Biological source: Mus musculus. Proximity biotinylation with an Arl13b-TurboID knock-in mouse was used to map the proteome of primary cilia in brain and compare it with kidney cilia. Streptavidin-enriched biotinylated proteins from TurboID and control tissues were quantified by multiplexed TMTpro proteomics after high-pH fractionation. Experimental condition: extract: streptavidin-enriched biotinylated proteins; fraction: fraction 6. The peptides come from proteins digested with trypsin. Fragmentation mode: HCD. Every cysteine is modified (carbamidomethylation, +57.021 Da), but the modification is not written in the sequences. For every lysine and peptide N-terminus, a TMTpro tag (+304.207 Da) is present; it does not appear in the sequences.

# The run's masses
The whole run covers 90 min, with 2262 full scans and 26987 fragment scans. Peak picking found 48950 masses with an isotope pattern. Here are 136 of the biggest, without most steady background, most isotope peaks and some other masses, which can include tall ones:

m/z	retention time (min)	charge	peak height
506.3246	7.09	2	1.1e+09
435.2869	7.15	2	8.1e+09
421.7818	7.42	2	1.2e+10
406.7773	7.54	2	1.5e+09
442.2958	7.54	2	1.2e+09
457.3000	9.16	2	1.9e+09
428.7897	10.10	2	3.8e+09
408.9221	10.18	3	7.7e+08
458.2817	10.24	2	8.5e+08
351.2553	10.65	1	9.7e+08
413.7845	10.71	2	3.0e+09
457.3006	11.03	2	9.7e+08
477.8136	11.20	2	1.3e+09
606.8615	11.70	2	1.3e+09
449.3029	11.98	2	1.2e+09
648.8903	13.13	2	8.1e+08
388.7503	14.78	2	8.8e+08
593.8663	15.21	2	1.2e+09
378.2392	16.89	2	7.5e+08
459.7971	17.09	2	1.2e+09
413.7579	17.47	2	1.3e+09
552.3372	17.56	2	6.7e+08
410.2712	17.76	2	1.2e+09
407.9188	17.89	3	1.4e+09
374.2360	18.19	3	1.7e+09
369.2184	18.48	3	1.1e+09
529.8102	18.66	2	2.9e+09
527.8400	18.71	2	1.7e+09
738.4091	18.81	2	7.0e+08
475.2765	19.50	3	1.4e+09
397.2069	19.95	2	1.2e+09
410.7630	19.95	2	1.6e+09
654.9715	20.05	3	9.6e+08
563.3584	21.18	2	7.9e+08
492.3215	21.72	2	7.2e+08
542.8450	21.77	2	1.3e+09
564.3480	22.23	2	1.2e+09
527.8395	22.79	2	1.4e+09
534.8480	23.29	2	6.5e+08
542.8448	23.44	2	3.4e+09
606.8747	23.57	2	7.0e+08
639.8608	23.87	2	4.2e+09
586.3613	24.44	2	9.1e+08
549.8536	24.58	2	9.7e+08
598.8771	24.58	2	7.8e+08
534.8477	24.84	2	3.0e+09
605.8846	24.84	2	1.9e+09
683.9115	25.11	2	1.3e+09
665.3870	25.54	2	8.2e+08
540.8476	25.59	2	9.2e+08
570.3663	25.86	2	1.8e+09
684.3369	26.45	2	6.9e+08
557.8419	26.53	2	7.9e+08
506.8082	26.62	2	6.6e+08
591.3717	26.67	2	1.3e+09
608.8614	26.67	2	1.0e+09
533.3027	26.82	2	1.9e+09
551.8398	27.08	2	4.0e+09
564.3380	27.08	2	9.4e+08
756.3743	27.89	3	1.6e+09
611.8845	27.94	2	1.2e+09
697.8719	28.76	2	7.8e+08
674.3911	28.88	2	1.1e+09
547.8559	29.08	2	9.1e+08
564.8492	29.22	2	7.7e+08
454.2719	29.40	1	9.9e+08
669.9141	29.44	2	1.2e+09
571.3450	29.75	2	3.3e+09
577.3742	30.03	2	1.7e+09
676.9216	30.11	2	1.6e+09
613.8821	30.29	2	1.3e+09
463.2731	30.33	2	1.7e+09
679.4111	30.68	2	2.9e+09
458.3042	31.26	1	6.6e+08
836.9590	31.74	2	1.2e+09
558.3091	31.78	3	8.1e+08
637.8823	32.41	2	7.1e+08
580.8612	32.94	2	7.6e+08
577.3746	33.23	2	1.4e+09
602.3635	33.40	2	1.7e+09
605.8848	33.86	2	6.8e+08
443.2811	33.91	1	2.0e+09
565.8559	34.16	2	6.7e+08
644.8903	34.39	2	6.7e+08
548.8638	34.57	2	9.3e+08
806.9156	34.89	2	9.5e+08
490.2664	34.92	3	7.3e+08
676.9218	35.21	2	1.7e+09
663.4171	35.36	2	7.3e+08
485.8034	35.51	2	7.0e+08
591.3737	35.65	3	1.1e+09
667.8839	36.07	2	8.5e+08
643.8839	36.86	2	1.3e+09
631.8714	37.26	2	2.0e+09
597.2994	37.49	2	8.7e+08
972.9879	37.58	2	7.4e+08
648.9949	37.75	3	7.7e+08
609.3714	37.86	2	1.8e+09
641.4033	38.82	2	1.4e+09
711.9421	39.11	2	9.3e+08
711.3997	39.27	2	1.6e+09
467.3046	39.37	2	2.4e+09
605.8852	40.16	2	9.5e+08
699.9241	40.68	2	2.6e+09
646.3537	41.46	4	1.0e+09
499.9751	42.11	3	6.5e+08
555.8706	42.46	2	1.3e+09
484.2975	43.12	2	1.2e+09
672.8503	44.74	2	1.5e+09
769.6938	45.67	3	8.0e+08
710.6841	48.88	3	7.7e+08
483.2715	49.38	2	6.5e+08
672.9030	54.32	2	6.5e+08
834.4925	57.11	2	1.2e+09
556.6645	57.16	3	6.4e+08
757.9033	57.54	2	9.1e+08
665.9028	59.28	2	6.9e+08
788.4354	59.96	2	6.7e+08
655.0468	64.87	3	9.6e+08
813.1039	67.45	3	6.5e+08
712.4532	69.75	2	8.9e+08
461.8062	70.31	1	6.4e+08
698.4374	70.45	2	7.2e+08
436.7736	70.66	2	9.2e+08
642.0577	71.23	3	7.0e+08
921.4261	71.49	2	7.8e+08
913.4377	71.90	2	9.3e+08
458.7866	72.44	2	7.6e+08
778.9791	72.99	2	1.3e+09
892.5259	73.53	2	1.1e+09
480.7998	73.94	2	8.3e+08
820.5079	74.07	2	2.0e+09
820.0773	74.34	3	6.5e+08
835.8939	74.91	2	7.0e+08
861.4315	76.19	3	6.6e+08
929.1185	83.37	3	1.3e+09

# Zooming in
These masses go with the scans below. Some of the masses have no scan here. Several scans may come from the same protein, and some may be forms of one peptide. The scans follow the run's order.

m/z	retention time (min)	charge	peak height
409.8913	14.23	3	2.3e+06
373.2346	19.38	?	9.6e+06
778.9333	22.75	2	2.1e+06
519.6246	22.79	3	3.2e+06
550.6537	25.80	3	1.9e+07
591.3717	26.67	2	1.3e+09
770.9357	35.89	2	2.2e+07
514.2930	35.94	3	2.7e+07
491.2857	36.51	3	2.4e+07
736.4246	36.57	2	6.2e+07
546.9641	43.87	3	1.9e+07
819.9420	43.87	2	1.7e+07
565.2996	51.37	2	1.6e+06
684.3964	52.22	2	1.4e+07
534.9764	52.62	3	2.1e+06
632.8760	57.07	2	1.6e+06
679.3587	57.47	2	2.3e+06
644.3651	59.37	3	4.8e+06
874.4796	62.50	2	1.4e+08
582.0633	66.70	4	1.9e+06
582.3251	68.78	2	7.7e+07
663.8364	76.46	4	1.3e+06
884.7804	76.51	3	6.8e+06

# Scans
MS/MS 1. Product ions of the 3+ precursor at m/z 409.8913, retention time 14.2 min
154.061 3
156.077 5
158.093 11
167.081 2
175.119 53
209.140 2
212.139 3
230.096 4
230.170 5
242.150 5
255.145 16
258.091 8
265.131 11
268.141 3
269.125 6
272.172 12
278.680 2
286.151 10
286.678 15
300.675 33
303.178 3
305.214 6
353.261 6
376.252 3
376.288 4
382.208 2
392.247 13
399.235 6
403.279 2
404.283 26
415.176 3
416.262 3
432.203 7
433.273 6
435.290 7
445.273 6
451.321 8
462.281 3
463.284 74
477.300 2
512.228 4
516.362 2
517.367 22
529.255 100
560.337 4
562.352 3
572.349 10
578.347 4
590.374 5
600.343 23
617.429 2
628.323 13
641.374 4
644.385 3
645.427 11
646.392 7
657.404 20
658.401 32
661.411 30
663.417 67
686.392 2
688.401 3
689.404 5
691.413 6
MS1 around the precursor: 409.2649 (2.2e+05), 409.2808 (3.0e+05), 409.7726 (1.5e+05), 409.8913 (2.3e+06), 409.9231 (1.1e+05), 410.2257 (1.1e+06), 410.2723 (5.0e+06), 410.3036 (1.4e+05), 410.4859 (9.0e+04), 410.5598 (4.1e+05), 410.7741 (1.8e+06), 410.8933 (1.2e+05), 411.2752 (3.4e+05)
Rank 1: SAHVPCPR, confident
Source protein: Acetyl-CoA carboxylase 1 (Acaca, Q5SWU9)
Labelled peaks:
m/z 158.09: y1-NH3
m/z 175.12: y1
m/z 230.10: int(PC-CO)
m/z 255.15: y2-NH3
m/z 258.09: int(PC)
m/z 265.13: y4++
m/z 272.17: y2
m/z 300.68: b3++
m/z 305.21: whole tag
m/z 392.25: b1
m/z 415.18: y3-NH3
m/z 432.20: y3
m/z 435.29: a2
m/z 445.27: b2-H2O
m/z 463.28: b2
m/z 512.23: y4-NH3
m/z 529.26: y4
m/z 572.35: a3
m/z 600.34: b3
m/z 628.32: y5

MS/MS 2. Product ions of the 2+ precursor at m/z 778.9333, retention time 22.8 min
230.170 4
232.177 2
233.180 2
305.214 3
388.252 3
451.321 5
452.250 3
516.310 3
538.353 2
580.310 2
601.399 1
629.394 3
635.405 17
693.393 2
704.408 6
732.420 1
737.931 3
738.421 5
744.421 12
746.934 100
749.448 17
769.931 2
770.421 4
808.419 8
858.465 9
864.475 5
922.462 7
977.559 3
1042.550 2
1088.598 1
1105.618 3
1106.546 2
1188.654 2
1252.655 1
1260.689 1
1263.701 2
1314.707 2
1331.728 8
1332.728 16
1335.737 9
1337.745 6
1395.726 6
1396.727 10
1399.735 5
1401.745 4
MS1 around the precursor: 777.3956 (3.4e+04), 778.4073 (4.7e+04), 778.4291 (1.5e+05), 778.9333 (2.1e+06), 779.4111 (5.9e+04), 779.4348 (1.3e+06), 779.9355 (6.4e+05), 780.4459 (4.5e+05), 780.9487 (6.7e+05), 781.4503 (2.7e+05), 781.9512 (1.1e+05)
Rank 1: M[+15.9949]QLDNPSK, confident
Source protein: Acetyl-CoA carboxylase 1 (Acaca, Q5SWU9)
Labelled peaks:
m/z 305.21: whole tag
m/z 451.32: y1
m/z 452.25: b1
m/z 516.31: b2-CH4SO
m/z 538.35: y2
m/z 580.31: b2
m/z 629.39: b3-CH4SO
m/z 635.41: y3
m/z 693.39: b3
m/z 732.42: y4-NH3
m/z 744.42: b4-CH4SO
m/z 746.93: precursor-CH4SO++
m/z 749.45: y4
m/z 769.93: precursor-H2O++
m/z 770.42: precursor-NH3++
m/z 808.42: b4
m/z 858.47: b5-CH4SO
m/z 864.48: y5
m/z 922.46: b5
m/z 977.56: y6
m/z 1042.55: b7-CH4SO
m/z 1088.60: y7-NH3
m/z 1105.62: y7
m/z 1106.55: b7

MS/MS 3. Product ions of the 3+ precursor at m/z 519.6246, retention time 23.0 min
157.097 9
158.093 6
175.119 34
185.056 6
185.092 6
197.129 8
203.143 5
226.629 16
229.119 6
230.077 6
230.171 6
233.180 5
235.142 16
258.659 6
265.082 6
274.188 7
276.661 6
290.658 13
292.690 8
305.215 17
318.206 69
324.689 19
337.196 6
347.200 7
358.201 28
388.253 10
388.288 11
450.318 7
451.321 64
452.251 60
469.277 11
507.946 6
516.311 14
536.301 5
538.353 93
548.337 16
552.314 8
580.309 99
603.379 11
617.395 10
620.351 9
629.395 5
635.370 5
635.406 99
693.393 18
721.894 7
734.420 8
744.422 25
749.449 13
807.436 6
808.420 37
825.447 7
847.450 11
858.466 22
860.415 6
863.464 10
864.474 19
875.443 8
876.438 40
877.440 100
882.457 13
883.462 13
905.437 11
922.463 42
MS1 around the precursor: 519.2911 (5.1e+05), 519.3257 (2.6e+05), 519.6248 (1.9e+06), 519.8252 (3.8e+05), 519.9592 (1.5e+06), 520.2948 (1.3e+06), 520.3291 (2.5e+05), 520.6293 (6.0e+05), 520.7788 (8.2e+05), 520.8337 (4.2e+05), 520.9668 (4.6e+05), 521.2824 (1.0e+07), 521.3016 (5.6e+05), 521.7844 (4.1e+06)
Same neutral mass as scan 2, at another charge and at about the same time. The peaks in common include scan 2's b3, b4, b5, y1, y2, y3, y4 and y5.
Rank 1: M[+15.9949]QLDNPSK, confident
Source protein: Acetyl-CoA carboxylase 1 (Acaca, Q5SWU9)
Labelled peaks:
m/z 157.10: int(PS-CO)
m/z 185.09: int(PS)
m/z 229.12: int(LD)
m/z 230.08: int(DN)
m/z 305.22: whole tag
m/z 318.21: y3++
m/z 451.32: y1
m/z 452.25: b1
m/z 516.31: b2-CH4SO
m/z 538.35: y2
m/z 552.31: a2
m/z 580.31: b2
m/z 617.40: y3-H2O
m/z 629.40: b3-CH4SO
m/z 635.41: y3
m/z 693.39: b3
m/z 744.42: b4-CH4SO
m/z 749.45: y4
m/z 808.42: b4
m/z 847.45: y5-NH3
m/z 858.47: b5-CH4SO
m/z 864.47: y5
m/z 905.44: b5-NH3
m/z 922.46: b5

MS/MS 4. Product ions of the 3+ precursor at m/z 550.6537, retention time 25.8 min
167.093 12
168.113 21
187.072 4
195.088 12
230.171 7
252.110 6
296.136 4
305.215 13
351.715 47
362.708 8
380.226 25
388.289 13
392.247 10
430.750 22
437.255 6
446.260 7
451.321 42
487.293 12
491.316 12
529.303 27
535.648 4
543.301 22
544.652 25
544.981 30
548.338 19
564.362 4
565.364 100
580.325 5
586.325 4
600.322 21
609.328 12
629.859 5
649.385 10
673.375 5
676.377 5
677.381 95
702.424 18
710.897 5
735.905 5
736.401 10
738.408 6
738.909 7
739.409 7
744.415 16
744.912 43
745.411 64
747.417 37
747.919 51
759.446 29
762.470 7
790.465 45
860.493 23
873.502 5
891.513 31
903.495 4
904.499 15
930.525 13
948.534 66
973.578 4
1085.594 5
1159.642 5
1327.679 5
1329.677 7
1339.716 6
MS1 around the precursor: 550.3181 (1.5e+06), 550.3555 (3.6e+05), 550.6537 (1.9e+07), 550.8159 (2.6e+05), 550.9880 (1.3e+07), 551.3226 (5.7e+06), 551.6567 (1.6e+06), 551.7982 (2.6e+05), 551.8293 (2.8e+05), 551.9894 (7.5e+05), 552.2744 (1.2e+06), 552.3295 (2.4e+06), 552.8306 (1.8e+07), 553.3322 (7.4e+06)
Rank 1: SVGEITGHNK, confident
Source protein: WD repeat-containing protein 1 (Wdr1, O88342)
Labelled peaks:
m/z 167.09: int(GH-CO)
m/z 187.07: int(GE)
m/z 195.09: int(GH)
m/z 252.11: int(HN)
m/z 296.14: int(TGH)
m/z 305.22: whole tag
m/z 351.72: y3++
m/z 380.23: y4++
m/z 392.25: b1
m/z 430.75: y5++
m/z 451.32: y1
m/z 487.29: y6++
m/z 491.32: b2
m/z 543.30: b8++
m/z 544.65: precursor-H2O+++
m/z 544.98: precursor-NH3+++
m/z 548.34: b3
m/z 565.36: y2
m/z 580.33: y8++
m/z 600.32: b9++
m/z 629.86: y9++
m/z 649.39: a4
m/z 677.38: b4
m/z 702.42: y3
m/z 759.45: y4
m/z 762.47: a5
m/z 790.47: b5
m/z 860.49: y5
m/z 873.50: b6-H2O
m/z 891.51: b6
m/z 930.53: b7-H2O
m/z 948.53: b7
m/z 973.58: y6
m/z 1085.59: b8
m/z 1159.64: y8

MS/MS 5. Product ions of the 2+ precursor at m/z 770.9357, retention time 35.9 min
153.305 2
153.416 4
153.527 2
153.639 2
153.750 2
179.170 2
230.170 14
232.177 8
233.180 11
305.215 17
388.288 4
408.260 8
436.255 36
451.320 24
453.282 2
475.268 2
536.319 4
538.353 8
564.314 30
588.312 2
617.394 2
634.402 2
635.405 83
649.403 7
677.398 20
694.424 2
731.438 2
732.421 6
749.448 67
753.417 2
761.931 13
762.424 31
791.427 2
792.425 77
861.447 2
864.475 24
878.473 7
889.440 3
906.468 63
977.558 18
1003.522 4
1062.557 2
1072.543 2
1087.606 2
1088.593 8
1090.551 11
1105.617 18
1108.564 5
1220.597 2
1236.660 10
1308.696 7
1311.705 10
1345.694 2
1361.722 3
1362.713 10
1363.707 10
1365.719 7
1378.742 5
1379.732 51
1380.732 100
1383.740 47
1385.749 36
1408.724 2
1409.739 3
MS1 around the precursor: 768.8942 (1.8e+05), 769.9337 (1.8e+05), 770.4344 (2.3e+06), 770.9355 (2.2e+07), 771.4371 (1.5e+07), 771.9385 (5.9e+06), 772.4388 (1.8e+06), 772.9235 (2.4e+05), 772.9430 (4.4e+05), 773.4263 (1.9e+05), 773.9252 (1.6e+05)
Compared with scan 3, the neutral mass is about 16.00 Da lighter. Recurring here: that scan's y1, y2, y3, y4 and y5. Moved by the same mass: that scan's b1 to 436.26, b2 to 564.31, b3 to 677.40, b4 to 792.43, b5 to 906.47.
Rank 1: MQLDNPSK, confident
Source protein: Acetyl-CoA carboxylase 1 (Acaca, Q5SWU9)
Labelled peaks:
m/z 305.22: whole tag
m/z 408.26: a1
m/z 436.26: b1
m/z 451.32: y1
m/z 536.32: a2
m/z 538.35: y2
m/z 564.31: b2
m/z 617.39: y3-H2O
m/z 635.41: y3
m/z 649.40: a3
m/z 677.40: b3
m/z 731.44: y4-H2O
m/z 732.42: y4-NH3
m/z 749.45: y4
m/z 761.93: precursor-H2O++
m/z 762.42: precursor-NH3++
m/z 792.43: b4
m/z 864.48: y5
m/z 878.47: a5
m/z 889.44: b5-NH3
m/z 906.47: b5
m/z 977.56: y6
m/z 1003.52: b6
m/z 1062.56: a7
m/z 1072.54: b7-H2O
m/z 1087.61: y7-H2O
m/z 1088.59: y7-NH3
m/z 1090.55: b7
m/z 1105.62: y7

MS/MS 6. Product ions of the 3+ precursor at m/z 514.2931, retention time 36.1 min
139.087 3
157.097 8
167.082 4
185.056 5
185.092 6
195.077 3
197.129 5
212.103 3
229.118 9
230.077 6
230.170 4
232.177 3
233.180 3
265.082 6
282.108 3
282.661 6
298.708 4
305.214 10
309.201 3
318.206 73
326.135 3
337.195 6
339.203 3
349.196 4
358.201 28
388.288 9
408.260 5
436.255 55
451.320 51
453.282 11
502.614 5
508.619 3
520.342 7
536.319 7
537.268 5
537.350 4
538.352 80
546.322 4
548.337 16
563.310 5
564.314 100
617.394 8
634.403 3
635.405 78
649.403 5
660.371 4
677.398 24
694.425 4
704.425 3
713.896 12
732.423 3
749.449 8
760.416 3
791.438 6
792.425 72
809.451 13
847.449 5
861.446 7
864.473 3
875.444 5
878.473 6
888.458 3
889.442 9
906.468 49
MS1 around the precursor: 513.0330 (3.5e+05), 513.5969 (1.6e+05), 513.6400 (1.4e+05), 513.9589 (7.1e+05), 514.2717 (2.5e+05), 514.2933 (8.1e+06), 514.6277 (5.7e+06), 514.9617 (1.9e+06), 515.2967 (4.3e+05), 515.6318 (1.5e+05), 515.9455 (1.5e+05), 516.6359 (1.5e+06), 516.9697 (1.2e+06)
Same neutral mass as scan 5, at another charge and at about the same time. The peaks in common include that scan's b3, b4, b5, y1, y2, y3, y4 and y5.
Rank 1: MQLDNPSK, confident
Source protein: Acetyl-CoA carboxylase 1 (Acaca, Q5SWU9)
Labelled peaks:
m/z 157.10: int(PS-CO)
m/z 167.08: int(PS-H2O)
m/z 185.09: int(PS)
m/z 212.10: int(NP)
m/z 229.12: int(LD)
m/z 230.08: int(DN)
m/z 305.21: whole tag
m/z 309.20: y3-H2O++
m/z 318.21: y3++
m/z 408.26: a1
m/z 436.26: b1
m/z 451.32: y1
m/z 508.62: precursor-NH3+++
m/z 520.34: y2-H2O
m/z 536.32: a2
m/z 538.35: y2
m/z 564.31: b2
m/z 617.39: y3-H2O
m/z 635.41: y3
m/z 649.40: a3
m/z 660.37: b3-NH3
m/z 677.40: b3
m/z 732.42: y4-NH3
m/z 749.45: y4
m/z 792.43: b4
m/z 847.45: y5-NH3
m/z 864.47: y5
m/z 878.47: a5
m/z 888.46: b5-H2O
m/z 889.44: b5-NH3
m/z 906.47: b5

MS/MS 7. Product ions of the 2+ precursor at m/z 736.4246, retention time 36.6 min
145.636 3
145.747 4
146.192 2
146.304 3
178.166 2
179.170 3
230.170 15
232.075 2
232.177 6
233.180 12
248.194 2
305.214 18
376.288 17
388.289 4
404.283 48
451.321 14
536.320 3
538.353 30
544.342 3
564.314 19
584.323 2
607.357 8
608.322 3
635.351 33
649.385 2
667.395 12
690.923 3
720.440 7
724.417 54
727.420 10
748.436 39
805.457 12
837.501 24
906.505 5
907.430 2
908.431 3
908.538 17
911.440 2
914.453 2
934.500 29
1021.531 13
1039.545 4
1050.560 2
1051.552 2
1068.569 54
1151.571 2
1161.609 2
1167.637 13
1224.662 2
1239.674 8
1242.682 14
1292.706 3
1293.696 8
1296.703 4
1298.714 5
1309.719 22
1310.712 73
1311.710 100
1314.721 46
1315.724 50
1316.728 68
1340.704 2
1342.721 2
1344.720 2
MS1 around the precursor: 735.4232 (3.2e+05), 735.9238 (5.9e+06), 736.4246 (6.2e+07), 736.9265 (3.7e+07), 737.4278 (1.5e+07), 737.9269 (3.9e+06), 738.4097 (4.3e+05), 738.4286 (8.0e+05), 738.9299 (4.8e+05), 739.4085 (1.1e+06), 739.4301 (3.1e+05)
Rank 1: VCALGESK, confident
Source protein: WD repeat-containing protein 1 (Wdr1, O88342)
Labelled peaks:
m/z 232.08: int(CA)
m/z 305.21: whole tag
m/z 376.29: a1
m/z 404.28: b1
m/z 451.32: y1
m/z 536.32: a2
m/z 538.35: y2
m/z 564.31: b2
m/z 607.36: a3
m/z 635.35: b3
m/z 649.39: y3-H2O
m/z 667.40: y3
m/z 720.44: a4
m/z 724.42: y4
m/z 727.42: precursor-H2O++
m/z 748.44: b4
m/z 805.46: b5
m/z 837.50: y5
m/z 906.51: a6
m/z 908.54: y6
m/z 934.50: b6
m/z 1021.53: b7
m/z 1050.56: y7-H2O
m/z 1051.55: y7-NH3
m/z 1068.57: y7

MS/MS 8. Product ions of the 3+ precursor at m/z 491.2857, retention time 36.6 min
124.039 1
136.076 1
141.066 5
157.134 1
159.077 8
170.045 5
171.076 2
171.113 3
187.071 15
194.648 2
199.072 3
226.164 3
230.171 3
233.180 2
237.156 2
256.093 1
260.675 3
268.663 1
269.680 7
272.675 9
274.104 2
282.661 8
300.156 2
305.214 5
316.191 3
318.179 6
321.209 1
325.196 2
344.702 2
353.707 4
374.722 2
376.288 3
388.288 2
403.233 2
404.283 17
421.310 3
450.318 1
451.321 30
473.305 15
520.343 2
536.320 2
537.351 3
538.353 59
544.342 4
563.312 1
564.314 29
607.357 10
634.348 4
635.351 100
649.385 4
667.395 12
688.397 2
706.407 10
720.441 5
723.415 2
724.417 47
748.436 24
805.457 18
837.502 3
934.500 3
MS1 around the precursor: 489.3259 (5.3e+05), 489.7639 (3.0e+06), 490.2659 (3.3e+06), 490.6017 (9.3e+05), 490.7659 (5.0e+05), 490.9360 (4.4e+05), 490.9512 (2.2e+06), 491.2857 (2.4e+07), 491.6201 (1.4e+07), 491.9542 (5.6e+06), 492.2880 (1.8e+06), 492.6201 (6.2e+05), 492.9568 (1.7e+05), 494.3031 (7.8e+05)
Same neutral mass as scan 7, at another charge and at about the same time. The peaks in common include that scan's b4, b5, b6, y1, y2, y3, y4 and y5.
Rank 1: VCALGESK, confident
Source protein: WD repeat-containing protein 1 (Wdr1, O88342)
Labelled peaks:
m/z 159.08: int(GE-CO)
m/z 171.11: int(LG)
m/z 187.07: int(GE)
m/z 226.16: y1++
m/z 256.09: int(GES-H2O)
m/z 260.68: y2-H2O++
m/z 269.68: y2++
m/z 274.10: int(GES)
m/z 300.16: int(LGE)
m/z 305.21: whole tag
m/z 325.20: y3-H2O++
m/z 353.71: y4-H2O++
m/z 376.29: a1
m/z 404.28: b1
m/z 451.32: y1
m/z 520.34: y2-H2O
m/z 536.32: a2
m/z 538.35: y2
m/z 564.31: b2
m/z 607.36: a3
m/z 635.35: b3
m/z 649.39: y3-H2O
m/z 667.40: y3
m/z 706.41: y4-H2O
m/z 720.44: a4
m/z 724.42: y4
m/z 748.44: b4
m/z 805.46: b5
m/z 837.50: y5
m/z 934.50: b6

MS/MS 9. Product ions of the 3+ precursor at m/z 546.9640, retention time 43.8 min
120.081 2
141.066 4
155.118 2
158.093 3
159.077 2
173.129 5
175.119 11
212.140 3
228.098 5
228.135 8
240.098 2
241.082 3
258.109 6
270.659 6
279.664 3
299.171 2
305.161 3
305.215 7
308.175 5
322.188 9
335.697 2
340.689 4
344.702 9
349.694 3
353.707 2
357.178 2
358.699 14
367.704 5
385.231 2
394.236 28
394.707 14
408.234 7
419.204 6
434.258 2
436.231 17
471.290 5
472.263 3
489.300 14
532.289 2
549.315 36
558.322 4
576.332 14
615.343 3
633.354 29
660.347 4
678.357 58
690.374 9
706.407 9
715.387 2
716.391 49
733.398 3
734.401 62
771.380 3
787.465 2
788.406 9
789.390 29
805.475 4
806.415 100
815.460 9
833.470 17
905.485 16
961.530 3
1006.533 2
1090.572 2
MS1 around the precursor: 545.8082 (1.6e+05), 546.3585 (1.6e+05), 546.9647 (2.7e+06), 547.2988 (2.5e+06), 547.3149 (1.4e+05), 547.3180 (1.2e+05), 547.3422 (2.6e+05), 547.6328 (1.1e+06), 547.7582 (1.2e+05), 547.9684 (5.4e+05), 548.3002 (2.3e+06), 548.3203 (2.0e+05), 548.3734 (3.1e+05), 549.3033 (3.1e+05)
Rank 1: PSSGTVQELNFR, confident
Source protein: Acetyl-CoA carboxylase 1 (Acaca, Q5SWU9) (or a close relative)
Labelled peaks:
m/z 120.08: imm(F)
m/z 141.07: int(GT-H2O)
m/z 158.09: y1-NH3
m/z 159.08: int(GT)
m/z 175.12: y1
m/z 228.14: int(VQ)
m/z 240.10: int(QE-H2O)
m/z 258.11: int(QE)
m/z 305.16: y2-NH3
m/z 305.22: whole tag
m/z 322.19: y2
m/z 357.18: int(VQE)
m/z 394.71: y6-H2O++
m/z 419.20: y3-NH3
m/z 436.23: y3
m/z 471.29: b2-H2O
m/z 489.30: b2
m/z 549.32: y4
m/z 558.32: b3-H2O
m/z 576.33: b3
m/z 615.34: b4-H2O
m/z 633.35: b4
m/z 660.35: y5-H2O
m/z 678.36: y5
m/z 706.41: a5
m/z 716.39: b5-H2O
m/z 734.40: b5
m/z 788.41: y6-H2O
m/z 789.39: y6-NH3
m/z 805.48: a6
m/z 806.42: y6
m/z 815.46: b6-H2O
m/z 833.47: b6
m/z 905.49: y7
m/z 961.53: b7
m/z 1006.53: y8
m/z 1090.57: b8

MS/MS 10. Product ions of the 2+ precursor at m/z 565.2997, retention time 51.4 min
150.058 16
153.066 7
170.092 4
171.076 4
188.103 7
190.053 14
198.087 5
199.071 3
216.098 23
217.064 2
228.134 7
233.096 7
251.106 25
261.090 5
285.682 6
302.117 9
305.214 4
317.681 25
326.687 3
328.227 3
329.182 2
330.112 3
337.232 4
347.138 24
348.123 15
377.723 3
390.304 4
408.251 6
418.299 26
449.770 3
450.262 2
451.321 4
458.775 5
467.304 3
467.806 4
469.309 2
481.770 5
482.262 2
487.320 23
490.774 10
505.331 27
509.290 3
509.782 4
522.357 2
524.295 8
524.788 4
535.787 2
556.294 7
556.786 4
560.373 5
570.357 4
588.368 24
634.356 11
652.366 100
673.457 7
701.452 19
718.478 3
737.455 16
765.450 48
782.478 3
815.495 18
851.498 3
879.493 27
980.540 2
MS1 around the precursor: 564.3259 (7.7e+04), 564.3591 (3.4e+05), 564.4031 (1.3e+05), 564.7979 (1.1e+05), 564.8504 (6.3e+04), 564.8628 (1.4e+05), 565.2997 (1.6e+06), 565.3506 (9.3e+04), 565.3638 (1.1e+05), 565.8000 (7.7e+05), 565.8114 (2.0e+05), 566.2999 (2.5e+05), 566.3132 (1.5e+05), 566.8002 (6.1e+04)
Rank 1: LSM[+15.9949]INTM, confident
Source protein: Endophilin-A1 (Sh3gl2, Q62420)
Labelled peaks:
m/z 150.06: y1
m/z 188.10: int(NT-CO)
m/z 198.09: int(NT-H2O)
m/z 216.10: int(NT)
m/z 228.13: int(IN)
m/z 233.10: y2-H2O
m/z 251.11: y2
m/z 305.21: whole tag
m/z 329.18: int(INT)
m/z 347.14: y3-H2O
m/z 348.12: y3-NH3
m/z 390.30: a1
m/z 418.30: b1
m/z 487.32: b2-H2O
m/z 505.33: b2
m/z 556.29: precursor-H2O++
m/z 556.79: precursor-NH3++
m/z 588.37: b3-CH4SO
m/z 634.36: b3-H2O
m/z 652.37: b3
m/z 701.45: b4-CH4SO
m/z 737.46: a4
m/z 765.45: b4
m/z 815.50: b5-CH4SO
m/z 851.50: a5
m/z 879.49: b5
m/z 980.54: b6

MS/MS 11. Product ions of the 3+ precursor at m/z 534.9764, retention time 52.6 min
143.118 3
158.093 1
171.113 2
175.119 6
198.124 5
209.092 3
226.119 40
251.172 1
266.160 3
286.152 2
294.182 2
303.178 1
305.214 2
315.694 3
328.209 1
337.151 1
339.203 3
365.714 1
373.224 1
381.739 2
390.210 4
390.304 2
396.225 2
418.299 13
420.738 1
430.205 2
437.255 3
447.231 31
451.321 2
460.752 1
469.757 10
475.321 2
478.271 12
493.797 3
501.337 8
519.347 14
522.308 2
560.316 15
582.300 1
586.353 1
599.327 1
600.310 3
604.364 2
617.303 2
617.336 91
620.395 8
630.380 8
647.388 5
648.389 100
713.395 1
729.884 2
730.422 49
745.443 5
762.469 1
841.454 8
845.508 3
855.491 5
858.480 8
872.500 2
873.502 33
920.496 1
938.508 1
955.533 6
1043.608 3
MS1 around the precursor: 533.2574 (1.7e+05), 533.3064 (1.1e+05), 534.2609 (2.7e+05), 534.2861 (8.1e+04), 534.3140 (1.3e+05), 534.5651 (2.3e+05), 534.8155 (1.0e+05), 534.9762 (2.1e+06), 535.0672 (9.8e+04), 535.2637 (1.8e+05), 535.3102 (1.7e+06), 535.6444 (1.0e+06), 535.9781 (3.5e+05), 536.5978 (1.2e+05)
Rank 1: LTEPQLGLGSQR, confident
Source protein: Stromal interaction molecule 1 (Stim1, P70302)
Labelled peaks:
m/z 143.12: int(LG-CO)
m/z 158.09: y1-NH3
m/z 171.11: int(LG)
m/z 175.12: y1
m/z 198.12: int(PQ-CO)
m/z 226.12: int(PQ)
m/z 286.15: y2-NH3
m/z 303.18: y2
m/z 305.21: whole tag
m/z 339.20: int(PQL)
m/z 365.71: y7++
m/z 390.21: y3
m/z 390.30: a1
m/z 396.23: int(PQLG)
m/z 418.30: b1
m/z 420.74: y8-H2O++
m/z 430.21: y4-NH3
m/z 447.23: y4
m/z 469.76: y9-NH3++
m/z 478.27: y9++
m/z 501.34: b2-H2O
m/z 519.35: b2
m/z 560.32: y5
m/z 599.33: y6-H2O
m/z 600.31: y6-NH3
m/z 617.34: y6
m/z 620.40: a3
m/z 630.38: b3-H2O
m/z 648.39: b3
m/z 713.40: y7-NH3
m/z 730.42: y7
m/z 745.44: b4
m/z 841.45: y8-NH3
m/z 845.51: a5
m/z 855.49: b5-H2O
m/z 858.48: y8
m/z 873.50: b5
m/z 938.51: y9-NH3
m/z 955.53: y9
m/z 1043.61: b7

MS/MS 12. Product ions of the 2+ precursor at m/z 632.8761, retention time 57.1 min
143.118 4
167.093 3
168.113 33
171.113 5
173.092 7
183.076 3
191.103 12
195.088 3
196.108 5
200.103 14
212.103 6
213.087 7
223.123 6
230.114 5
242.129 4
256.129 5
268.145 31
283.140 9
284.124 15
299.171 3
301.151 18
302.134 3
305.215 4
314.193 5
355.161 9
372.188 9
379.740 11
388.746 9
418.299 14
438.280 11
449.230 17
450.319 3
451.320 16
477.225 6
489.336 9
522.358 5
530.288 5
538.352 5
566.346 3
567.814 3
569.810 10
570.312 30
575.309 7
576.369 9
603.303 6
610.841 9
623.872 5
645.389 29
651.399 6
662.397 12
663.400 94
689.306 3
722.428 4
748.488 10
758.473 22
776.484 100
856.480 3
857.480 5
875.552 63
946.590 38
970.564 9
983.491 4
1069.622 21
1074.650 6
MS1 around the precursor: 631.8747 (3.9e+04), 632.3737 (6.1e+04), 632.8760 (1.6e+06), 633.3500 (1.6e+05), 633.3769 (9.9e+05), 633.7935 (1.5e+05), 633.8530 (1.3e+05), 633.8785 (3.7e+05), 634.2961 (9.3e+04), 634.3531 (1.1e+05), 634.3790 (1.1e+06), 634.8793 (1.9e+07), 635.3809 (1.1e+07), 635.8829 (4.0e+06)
Rank 1: IASSIVAQTA, confident
Source protein: Acetyl-CoA carboxylase 1 (Acaca, Q5SWU9)
Labelled peaks:
m/z 143.12: int(VA-CO)
m/z 171.11: int(VA)
m/z 173.09: y2-H2O
m/z 191.10: y2
m/z 200.10: int(AQ)
m/z 212.10: int(QT-H2O)
m/z 230.11: int(QT)
m/z 299.17: int(VAQ)
m/z 301.15: y3-H2O
m/z 302.13: y3-NH3
m/z 305.22: whole tag
m/z 372.19: y4-H2O
m/z 418.30: b1
m/z 489.34: b2
m/z 576.37: b3
m/z 623.87: precursor-H2O++
m/z 645.39: b4-H2O
m/z 663.40: b4
m/z 748.49: a5
m/z 758.47: b5-H2O
m/z 776.48: b5
m/z 875.55: b6
m/z 946.59: b7
m/z 1074.65: b8

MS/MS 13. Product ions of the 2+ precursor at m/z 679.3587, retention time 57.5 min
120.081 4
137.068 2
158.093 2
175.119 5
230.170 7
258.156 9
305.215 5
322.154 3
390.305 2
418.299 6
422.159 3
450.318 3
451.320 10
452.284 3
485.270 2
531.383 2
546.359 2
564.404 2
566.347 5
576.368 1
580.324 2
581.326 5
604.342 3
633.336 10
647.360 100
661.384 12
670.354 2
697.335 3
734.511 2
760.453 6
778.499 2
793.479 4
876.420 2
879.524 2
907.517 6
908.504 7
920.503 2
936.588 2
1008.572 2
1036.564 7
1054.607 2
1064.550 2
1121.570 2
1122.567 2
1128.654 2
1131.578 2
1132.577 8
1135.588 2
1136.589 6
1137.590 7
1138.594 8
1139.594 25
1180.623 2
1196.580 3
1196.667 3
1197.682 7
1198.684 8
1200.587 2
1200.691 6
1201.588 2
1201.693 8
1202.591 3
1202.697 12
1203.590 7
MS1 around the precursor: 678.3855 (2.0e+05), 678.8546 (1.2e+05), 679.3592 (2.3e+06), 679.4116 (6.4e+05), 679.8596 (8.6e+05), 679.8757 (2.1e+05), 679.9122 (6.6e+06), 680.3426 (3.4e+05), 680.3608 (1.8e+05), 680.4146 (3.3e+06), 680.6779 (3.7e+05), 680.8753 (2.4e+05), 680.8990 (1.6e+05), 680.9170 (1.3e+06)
Rank 1: LQDVFEM[+15.9949]R, confident
Source protein: Bromodomain-containing protein 4 (Brd4, Q9ESU6) (or a close relative)
Labelled peaks:
m/z 120.08: imm(F)
m/z 158.09: y1-NH3
m/z 175.12: y1
m/z 258.16: y2-CH4SO
m/z 305.22: whole tag
m/z 322.15: y2
m/z 390.31: a1
m/z 418.30: b1
m/z 546.36: b2
m/z 633.34: y5-CH4SO
m/z 647.36: precursor-CH4SO++
m/z 661.38: b3
m/z 670.35: precursor-H2O++
m/z 697.34: y5
m/z 760.45: b4
m/z 876.42: y7-CH4SO
m/z 879.52: a5
m/z 907.52: b5
m/z 1008.57: a6
m/z 1036.56: b6

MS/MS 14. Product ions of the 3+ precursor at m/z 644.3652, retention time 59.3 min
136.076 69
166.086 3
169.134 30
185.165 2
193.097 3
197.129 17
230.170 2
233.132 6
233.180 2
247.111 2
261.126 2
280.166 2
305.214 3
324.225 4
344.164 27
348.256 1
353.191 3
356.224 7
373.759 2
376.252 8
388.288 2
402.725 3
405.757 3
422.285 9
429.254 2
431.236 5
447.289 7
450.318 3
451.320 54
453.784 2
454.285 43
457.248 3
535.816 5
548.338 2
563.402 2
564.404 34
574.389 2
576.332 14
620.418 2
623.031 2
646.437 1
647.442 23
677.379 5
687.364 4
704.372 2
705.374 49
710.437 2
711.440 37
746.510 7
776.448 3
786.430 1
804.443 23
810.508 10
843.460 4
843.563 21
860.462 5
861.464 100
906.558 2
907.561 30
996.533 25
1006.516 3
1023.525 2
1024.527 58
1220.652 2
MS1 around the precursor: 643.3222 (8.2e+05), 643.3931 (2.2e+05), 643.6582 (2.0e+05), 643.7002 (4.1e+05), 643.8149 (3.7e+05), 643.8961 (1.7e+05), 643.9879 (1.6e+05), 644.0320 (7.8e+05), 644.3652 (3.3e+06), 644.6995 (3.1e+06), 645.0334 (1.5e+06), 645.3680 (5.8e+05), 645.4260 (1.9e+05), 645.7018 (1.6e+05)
Rank 1: AAEEVGYPVM[+15.9949]IK, confident
Source protein: Acetyl-CoA carboxylase 1 (Acaca, Q5SWU9)
Labelled peaks:
m/z 136.08: imm(Y)
m/z 169.13: int(PV-CO)
m/z 197.13: int(PV)
m/z 233.13: int(M[+15.9949]I-CO)
m/z 247.11: int(VM[+15.9949])
m/z 261.13: int(M[+15.9949]I)
m/z 305.21: whole tag
m/z 324.23: y3-CH4SO++
m/z 344.16: int(PVM[+15.9949])
m/z 348.26: a1
m/z 356.22: y3++
m/z 373.76: y4-CH4SO++
m/z 376.25: b1
m/z 405.76: y4++
m/z 422.29: y5-CH4SO++
m/z 447.29: b2
m/z 451.32: y1
m/z 454.29: y5++
m/z 457.25: int(PVM[+15.9949]I)
m/z 535.82: y6++
m/z 548.34: a3
m/z 564.40: y2
m/z 576.33: b3
m/z 623.03: precursor-CH4SO+++
m/z 647.44: y3-CH4SO
m/z 677.38: a4
m/z 687.36: b4-H2O
m/z 705.37: b4
m/z 711.44: y3
m/z 746.51: y4-CH4SO
m/z 776.45: a5
m/z 786.43: b5-H2O
m/z 804.44: b5
m/z 810.51: y4
m/z 843.46: b6-H2O
m/z 843.56: y5-CH4SO
m/z 861.46: b6
m/z 907.56: y5
m/z 996.53: a7
m/z 1006.52: b7-H2O
m/z 1024.53: b7
m/z 1220.65: b9

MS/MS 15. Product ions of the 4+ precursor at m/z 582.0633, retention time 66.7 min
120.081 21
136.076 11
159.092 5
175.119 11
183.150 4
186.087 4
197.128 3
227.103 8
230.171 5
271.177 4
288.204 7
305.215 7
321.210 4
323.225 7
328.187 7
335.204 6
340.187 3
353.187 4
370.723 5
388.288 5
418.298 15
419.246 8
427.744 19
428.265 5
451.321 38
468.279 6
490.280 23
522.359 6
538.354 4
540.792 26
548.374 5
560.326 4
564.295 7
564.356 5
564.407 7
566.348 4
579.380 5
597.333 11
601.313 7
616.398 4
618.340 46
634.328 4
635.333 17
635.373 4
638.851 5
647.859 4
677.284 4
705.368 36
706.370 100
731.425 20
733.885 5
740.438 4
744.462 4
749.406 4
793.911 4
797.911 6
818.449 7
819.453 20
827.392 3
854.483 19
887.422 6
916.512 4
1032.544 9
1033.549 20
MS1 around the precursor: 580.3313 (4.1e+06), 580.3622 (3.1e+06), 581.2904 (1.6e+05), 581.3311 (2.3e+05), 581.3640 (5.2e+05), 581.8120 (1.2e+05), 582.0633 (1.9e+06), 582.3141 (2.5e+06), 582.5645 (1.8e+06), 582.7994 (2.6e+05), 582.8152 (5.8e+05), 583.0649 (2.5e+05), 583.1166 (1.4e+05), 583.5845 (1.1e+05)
Rank 1: IHNANPELTDGQIQAMLR, confident
Source protein: Acetyl-CoA carboxylase 1 (Acaca, Q5SWU9)
Labelled peaks:
m/z 175.12: y1
m/z 186.09: int(NA)
m/z 227.10: int(PE)
m/z 271.18: y2-NH3
m/z 288.20: y2
m/z 305.22: whole tag
m/z 335.20: b3++
m/z 340.19: int(PEL)
m/z 370.72: b4++
m/z 418.30: b1
m/z 419.25: y3
m/z 427.74: b5++
m/z 490.28: y4
m/z 540.79: b7++
m/z 597.33: b8++
m/z 601.31: y5-NH3
m/z 618.34: y5
m/z 638.85: b9-H2O++
m/z 647.86: b9++
m/z 705.37: b10++
m/z 731.43: y6
m/z 733.89: b11++
m/z 740.44: b4
m/z 797.91: b12++
m/z 854.48: b5
m/z 916.51: y8

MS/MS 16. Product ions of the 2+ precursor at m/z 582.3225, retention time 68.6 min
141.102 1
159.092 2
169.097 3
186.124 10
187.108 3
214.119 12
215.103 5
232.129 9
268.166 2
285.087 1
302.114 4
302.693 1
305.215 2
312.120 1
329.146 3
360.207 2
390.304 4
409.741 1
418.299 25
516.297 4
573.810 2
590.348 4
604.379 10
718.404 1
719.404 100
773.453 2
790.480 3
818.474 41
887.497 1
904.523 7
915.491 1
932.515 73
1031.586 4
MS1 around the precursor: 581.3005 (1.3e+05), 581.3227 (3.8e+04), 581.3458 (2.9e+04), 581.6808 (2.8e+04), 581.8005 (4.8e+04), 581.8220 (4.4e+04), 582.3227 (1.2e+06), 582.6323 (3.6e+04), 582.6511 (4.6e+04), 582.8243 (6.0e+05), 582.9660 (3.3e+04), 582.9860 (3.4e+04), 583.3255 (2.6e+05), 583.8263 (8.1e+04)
Rank 1: IWDVNVN, confident
Source protein: WD repeat-containing protein 1 (Wdr1, O88342)
Labelled peaks:
m/z 159.09: imm(W)
m/z 214.12: y2-H2O
m/z 215.10: y2-NH3
m/z 232.13: y2
m/z 302.11: int(WD)
m/z 305.22: whole tag
m/z 329.15: y3-NH3
m/z 390.30: a1
m/z 418.30: b1
m/z 573.81: precursor-NH3++
m/z 604.38: b2
m/z 719.40: b3
m/z 790.48: a4
m/z 818.47: b4
m/z 904.52: a5
m/z 915.49: b5-NH3
m/z 932.52: b5
m/z 1031.59: b6

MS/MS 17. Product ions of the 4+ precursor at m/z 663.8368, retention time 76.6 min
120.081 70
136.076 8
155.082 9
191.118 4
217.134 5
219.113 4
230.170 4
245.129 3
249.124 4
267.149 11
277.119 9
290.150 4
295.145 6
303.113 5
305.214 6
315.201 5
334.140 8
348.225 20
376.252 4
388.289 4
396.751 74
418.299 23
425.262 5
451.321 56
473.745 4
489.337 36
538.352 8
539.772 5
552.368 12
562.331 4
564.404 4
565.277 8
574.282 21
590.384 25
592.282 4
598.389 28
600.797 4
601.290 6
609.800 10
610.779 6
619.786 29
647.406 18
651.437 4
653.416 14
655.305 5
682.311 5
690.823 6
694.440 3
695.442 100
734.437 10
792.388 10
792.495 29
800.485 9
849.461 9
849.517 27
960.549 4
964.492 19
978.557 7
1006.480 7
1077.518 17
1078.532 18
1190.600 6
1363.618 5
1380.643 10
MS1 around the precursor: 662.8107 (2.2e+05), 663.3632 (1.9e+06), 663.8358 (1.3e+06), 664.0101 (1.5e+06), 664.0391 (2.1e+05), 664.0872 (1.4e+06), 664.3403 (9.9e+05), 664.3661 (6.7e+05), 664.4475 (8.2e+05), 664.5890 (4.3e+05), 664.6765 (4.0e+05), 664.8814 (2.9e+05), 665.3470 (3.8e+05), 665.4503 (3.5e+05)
Rank 1: LATGSDDNCAAFFEGPPFK, confident
Source protein: WD repeat-containing protein 1 (Wdr1, O88342)
Labelled peaks:
m/z 120.08: imm(F)
m/z 155.08: int(GP)
m/z 191.12: int(AF-CO)
m/z 217.13: int(PF-CO)
m/z 219.11: int(AF)
m/z 245.13: int(PF)
m/z 249.12: int(FE-CO)
m/z 267.15: int(FF-CO)
m/z 277.12: int(FE)
m/z 290.15: int(AAF)
m/z 295.15: int(FF)
m/z 303.11: int(CAA)
m/z 305.21: whole tag
m/z 334.14: int(FEG)
m/z 348.23: y3++
m/z 396.75: y4++
m/z 418.30: b1
m/z 425.26: y5++
m/z 451.32: y1
m/z 489.34: b2
m/z 590.38: b3
m/z 598.39: y2
m/z 647.41: b4
m/z 695.44: y3
m/z 734.44: b5
m/z 792.50: y4
m/z 849.46: b6
m/z 849.52: y5
m/z 960.55: y6-H2O
m/z 964.49: b7
m/z 978.56: y6
m/z 1078.53: b8
m/z 1363.62: b11-NH3
m/z 1380.64: b11

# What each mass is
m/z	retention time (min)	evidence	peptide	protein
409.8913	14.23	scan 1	SAHVPCPR	Acaca
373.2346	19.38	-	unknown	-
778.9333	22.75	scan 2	M[+15.9949]QLDNPSK	Acaca
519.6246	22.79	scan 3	M[+15.9949]QLDNPSK	Acaca
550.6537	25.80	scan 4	SVGEITGHNK	Wdr1
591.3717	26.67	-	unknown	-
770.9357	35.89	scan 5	MQLDNPSK	Acaca
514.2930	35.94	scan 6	MQLDNPSK	Acaca
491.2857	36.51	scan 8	VCALGESK	Wdr1
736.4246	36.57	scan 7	VCALGESK	Wdr1
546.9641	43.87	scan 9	PSSGTVQELNFR	Acaca (or a close relative)
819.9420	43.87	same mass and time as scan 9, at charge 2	PSSGTVQELNFR	Acaca (or a close relative)
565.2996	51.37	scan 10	LSM[+15.9949]INTM	Sh3gl2
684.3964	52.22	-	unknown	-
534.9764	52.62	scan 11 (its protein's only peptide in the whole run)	LTEPQLGLGSQR	Stim1 (rests on one peptide)
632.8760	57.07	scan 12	IASSIVAQTA	Acaca
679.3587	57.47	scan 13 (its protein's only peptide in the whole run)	LQDVFEM[+15.9949]R	Brd4 (or a close relative) (rests on one peptide)
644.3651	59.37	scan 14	AAEEVGYPVM[+15.9949]IK	Acaca
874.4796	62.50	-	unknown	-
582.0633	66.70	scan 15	IHNANPELTDGQIQAMLR	Acaca
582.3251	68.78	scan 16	IWDVNVN	Wdr1
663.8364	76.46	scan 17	LATGSDDNCAAFFEGPPFK	Wdr1
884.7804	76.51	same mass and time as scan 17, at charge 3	LATGSDDNCAAFFEGPPFK	Wdr1

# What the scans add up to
- Scans 1, 2, 3, 5, 6, 9, 12, 14 and 15: 6 peptides of Acetyl-CoA carboxylase 1 (Acaca, Q5SWU9). These scans cover residues 243-252, 299-310, 494-501, 520-531, 817-824 and 2231-2248 of its 2345 residues. 1 of the peptides could also come from a close relative.
- Scans 4, 7, 8, 16 and 17: 4 peptides of WD repeat-containing protein 1 (Wdr1, O88342). These scans cover residues 138-147, 162-180, 224-231 and 260-266 of its 606 residues.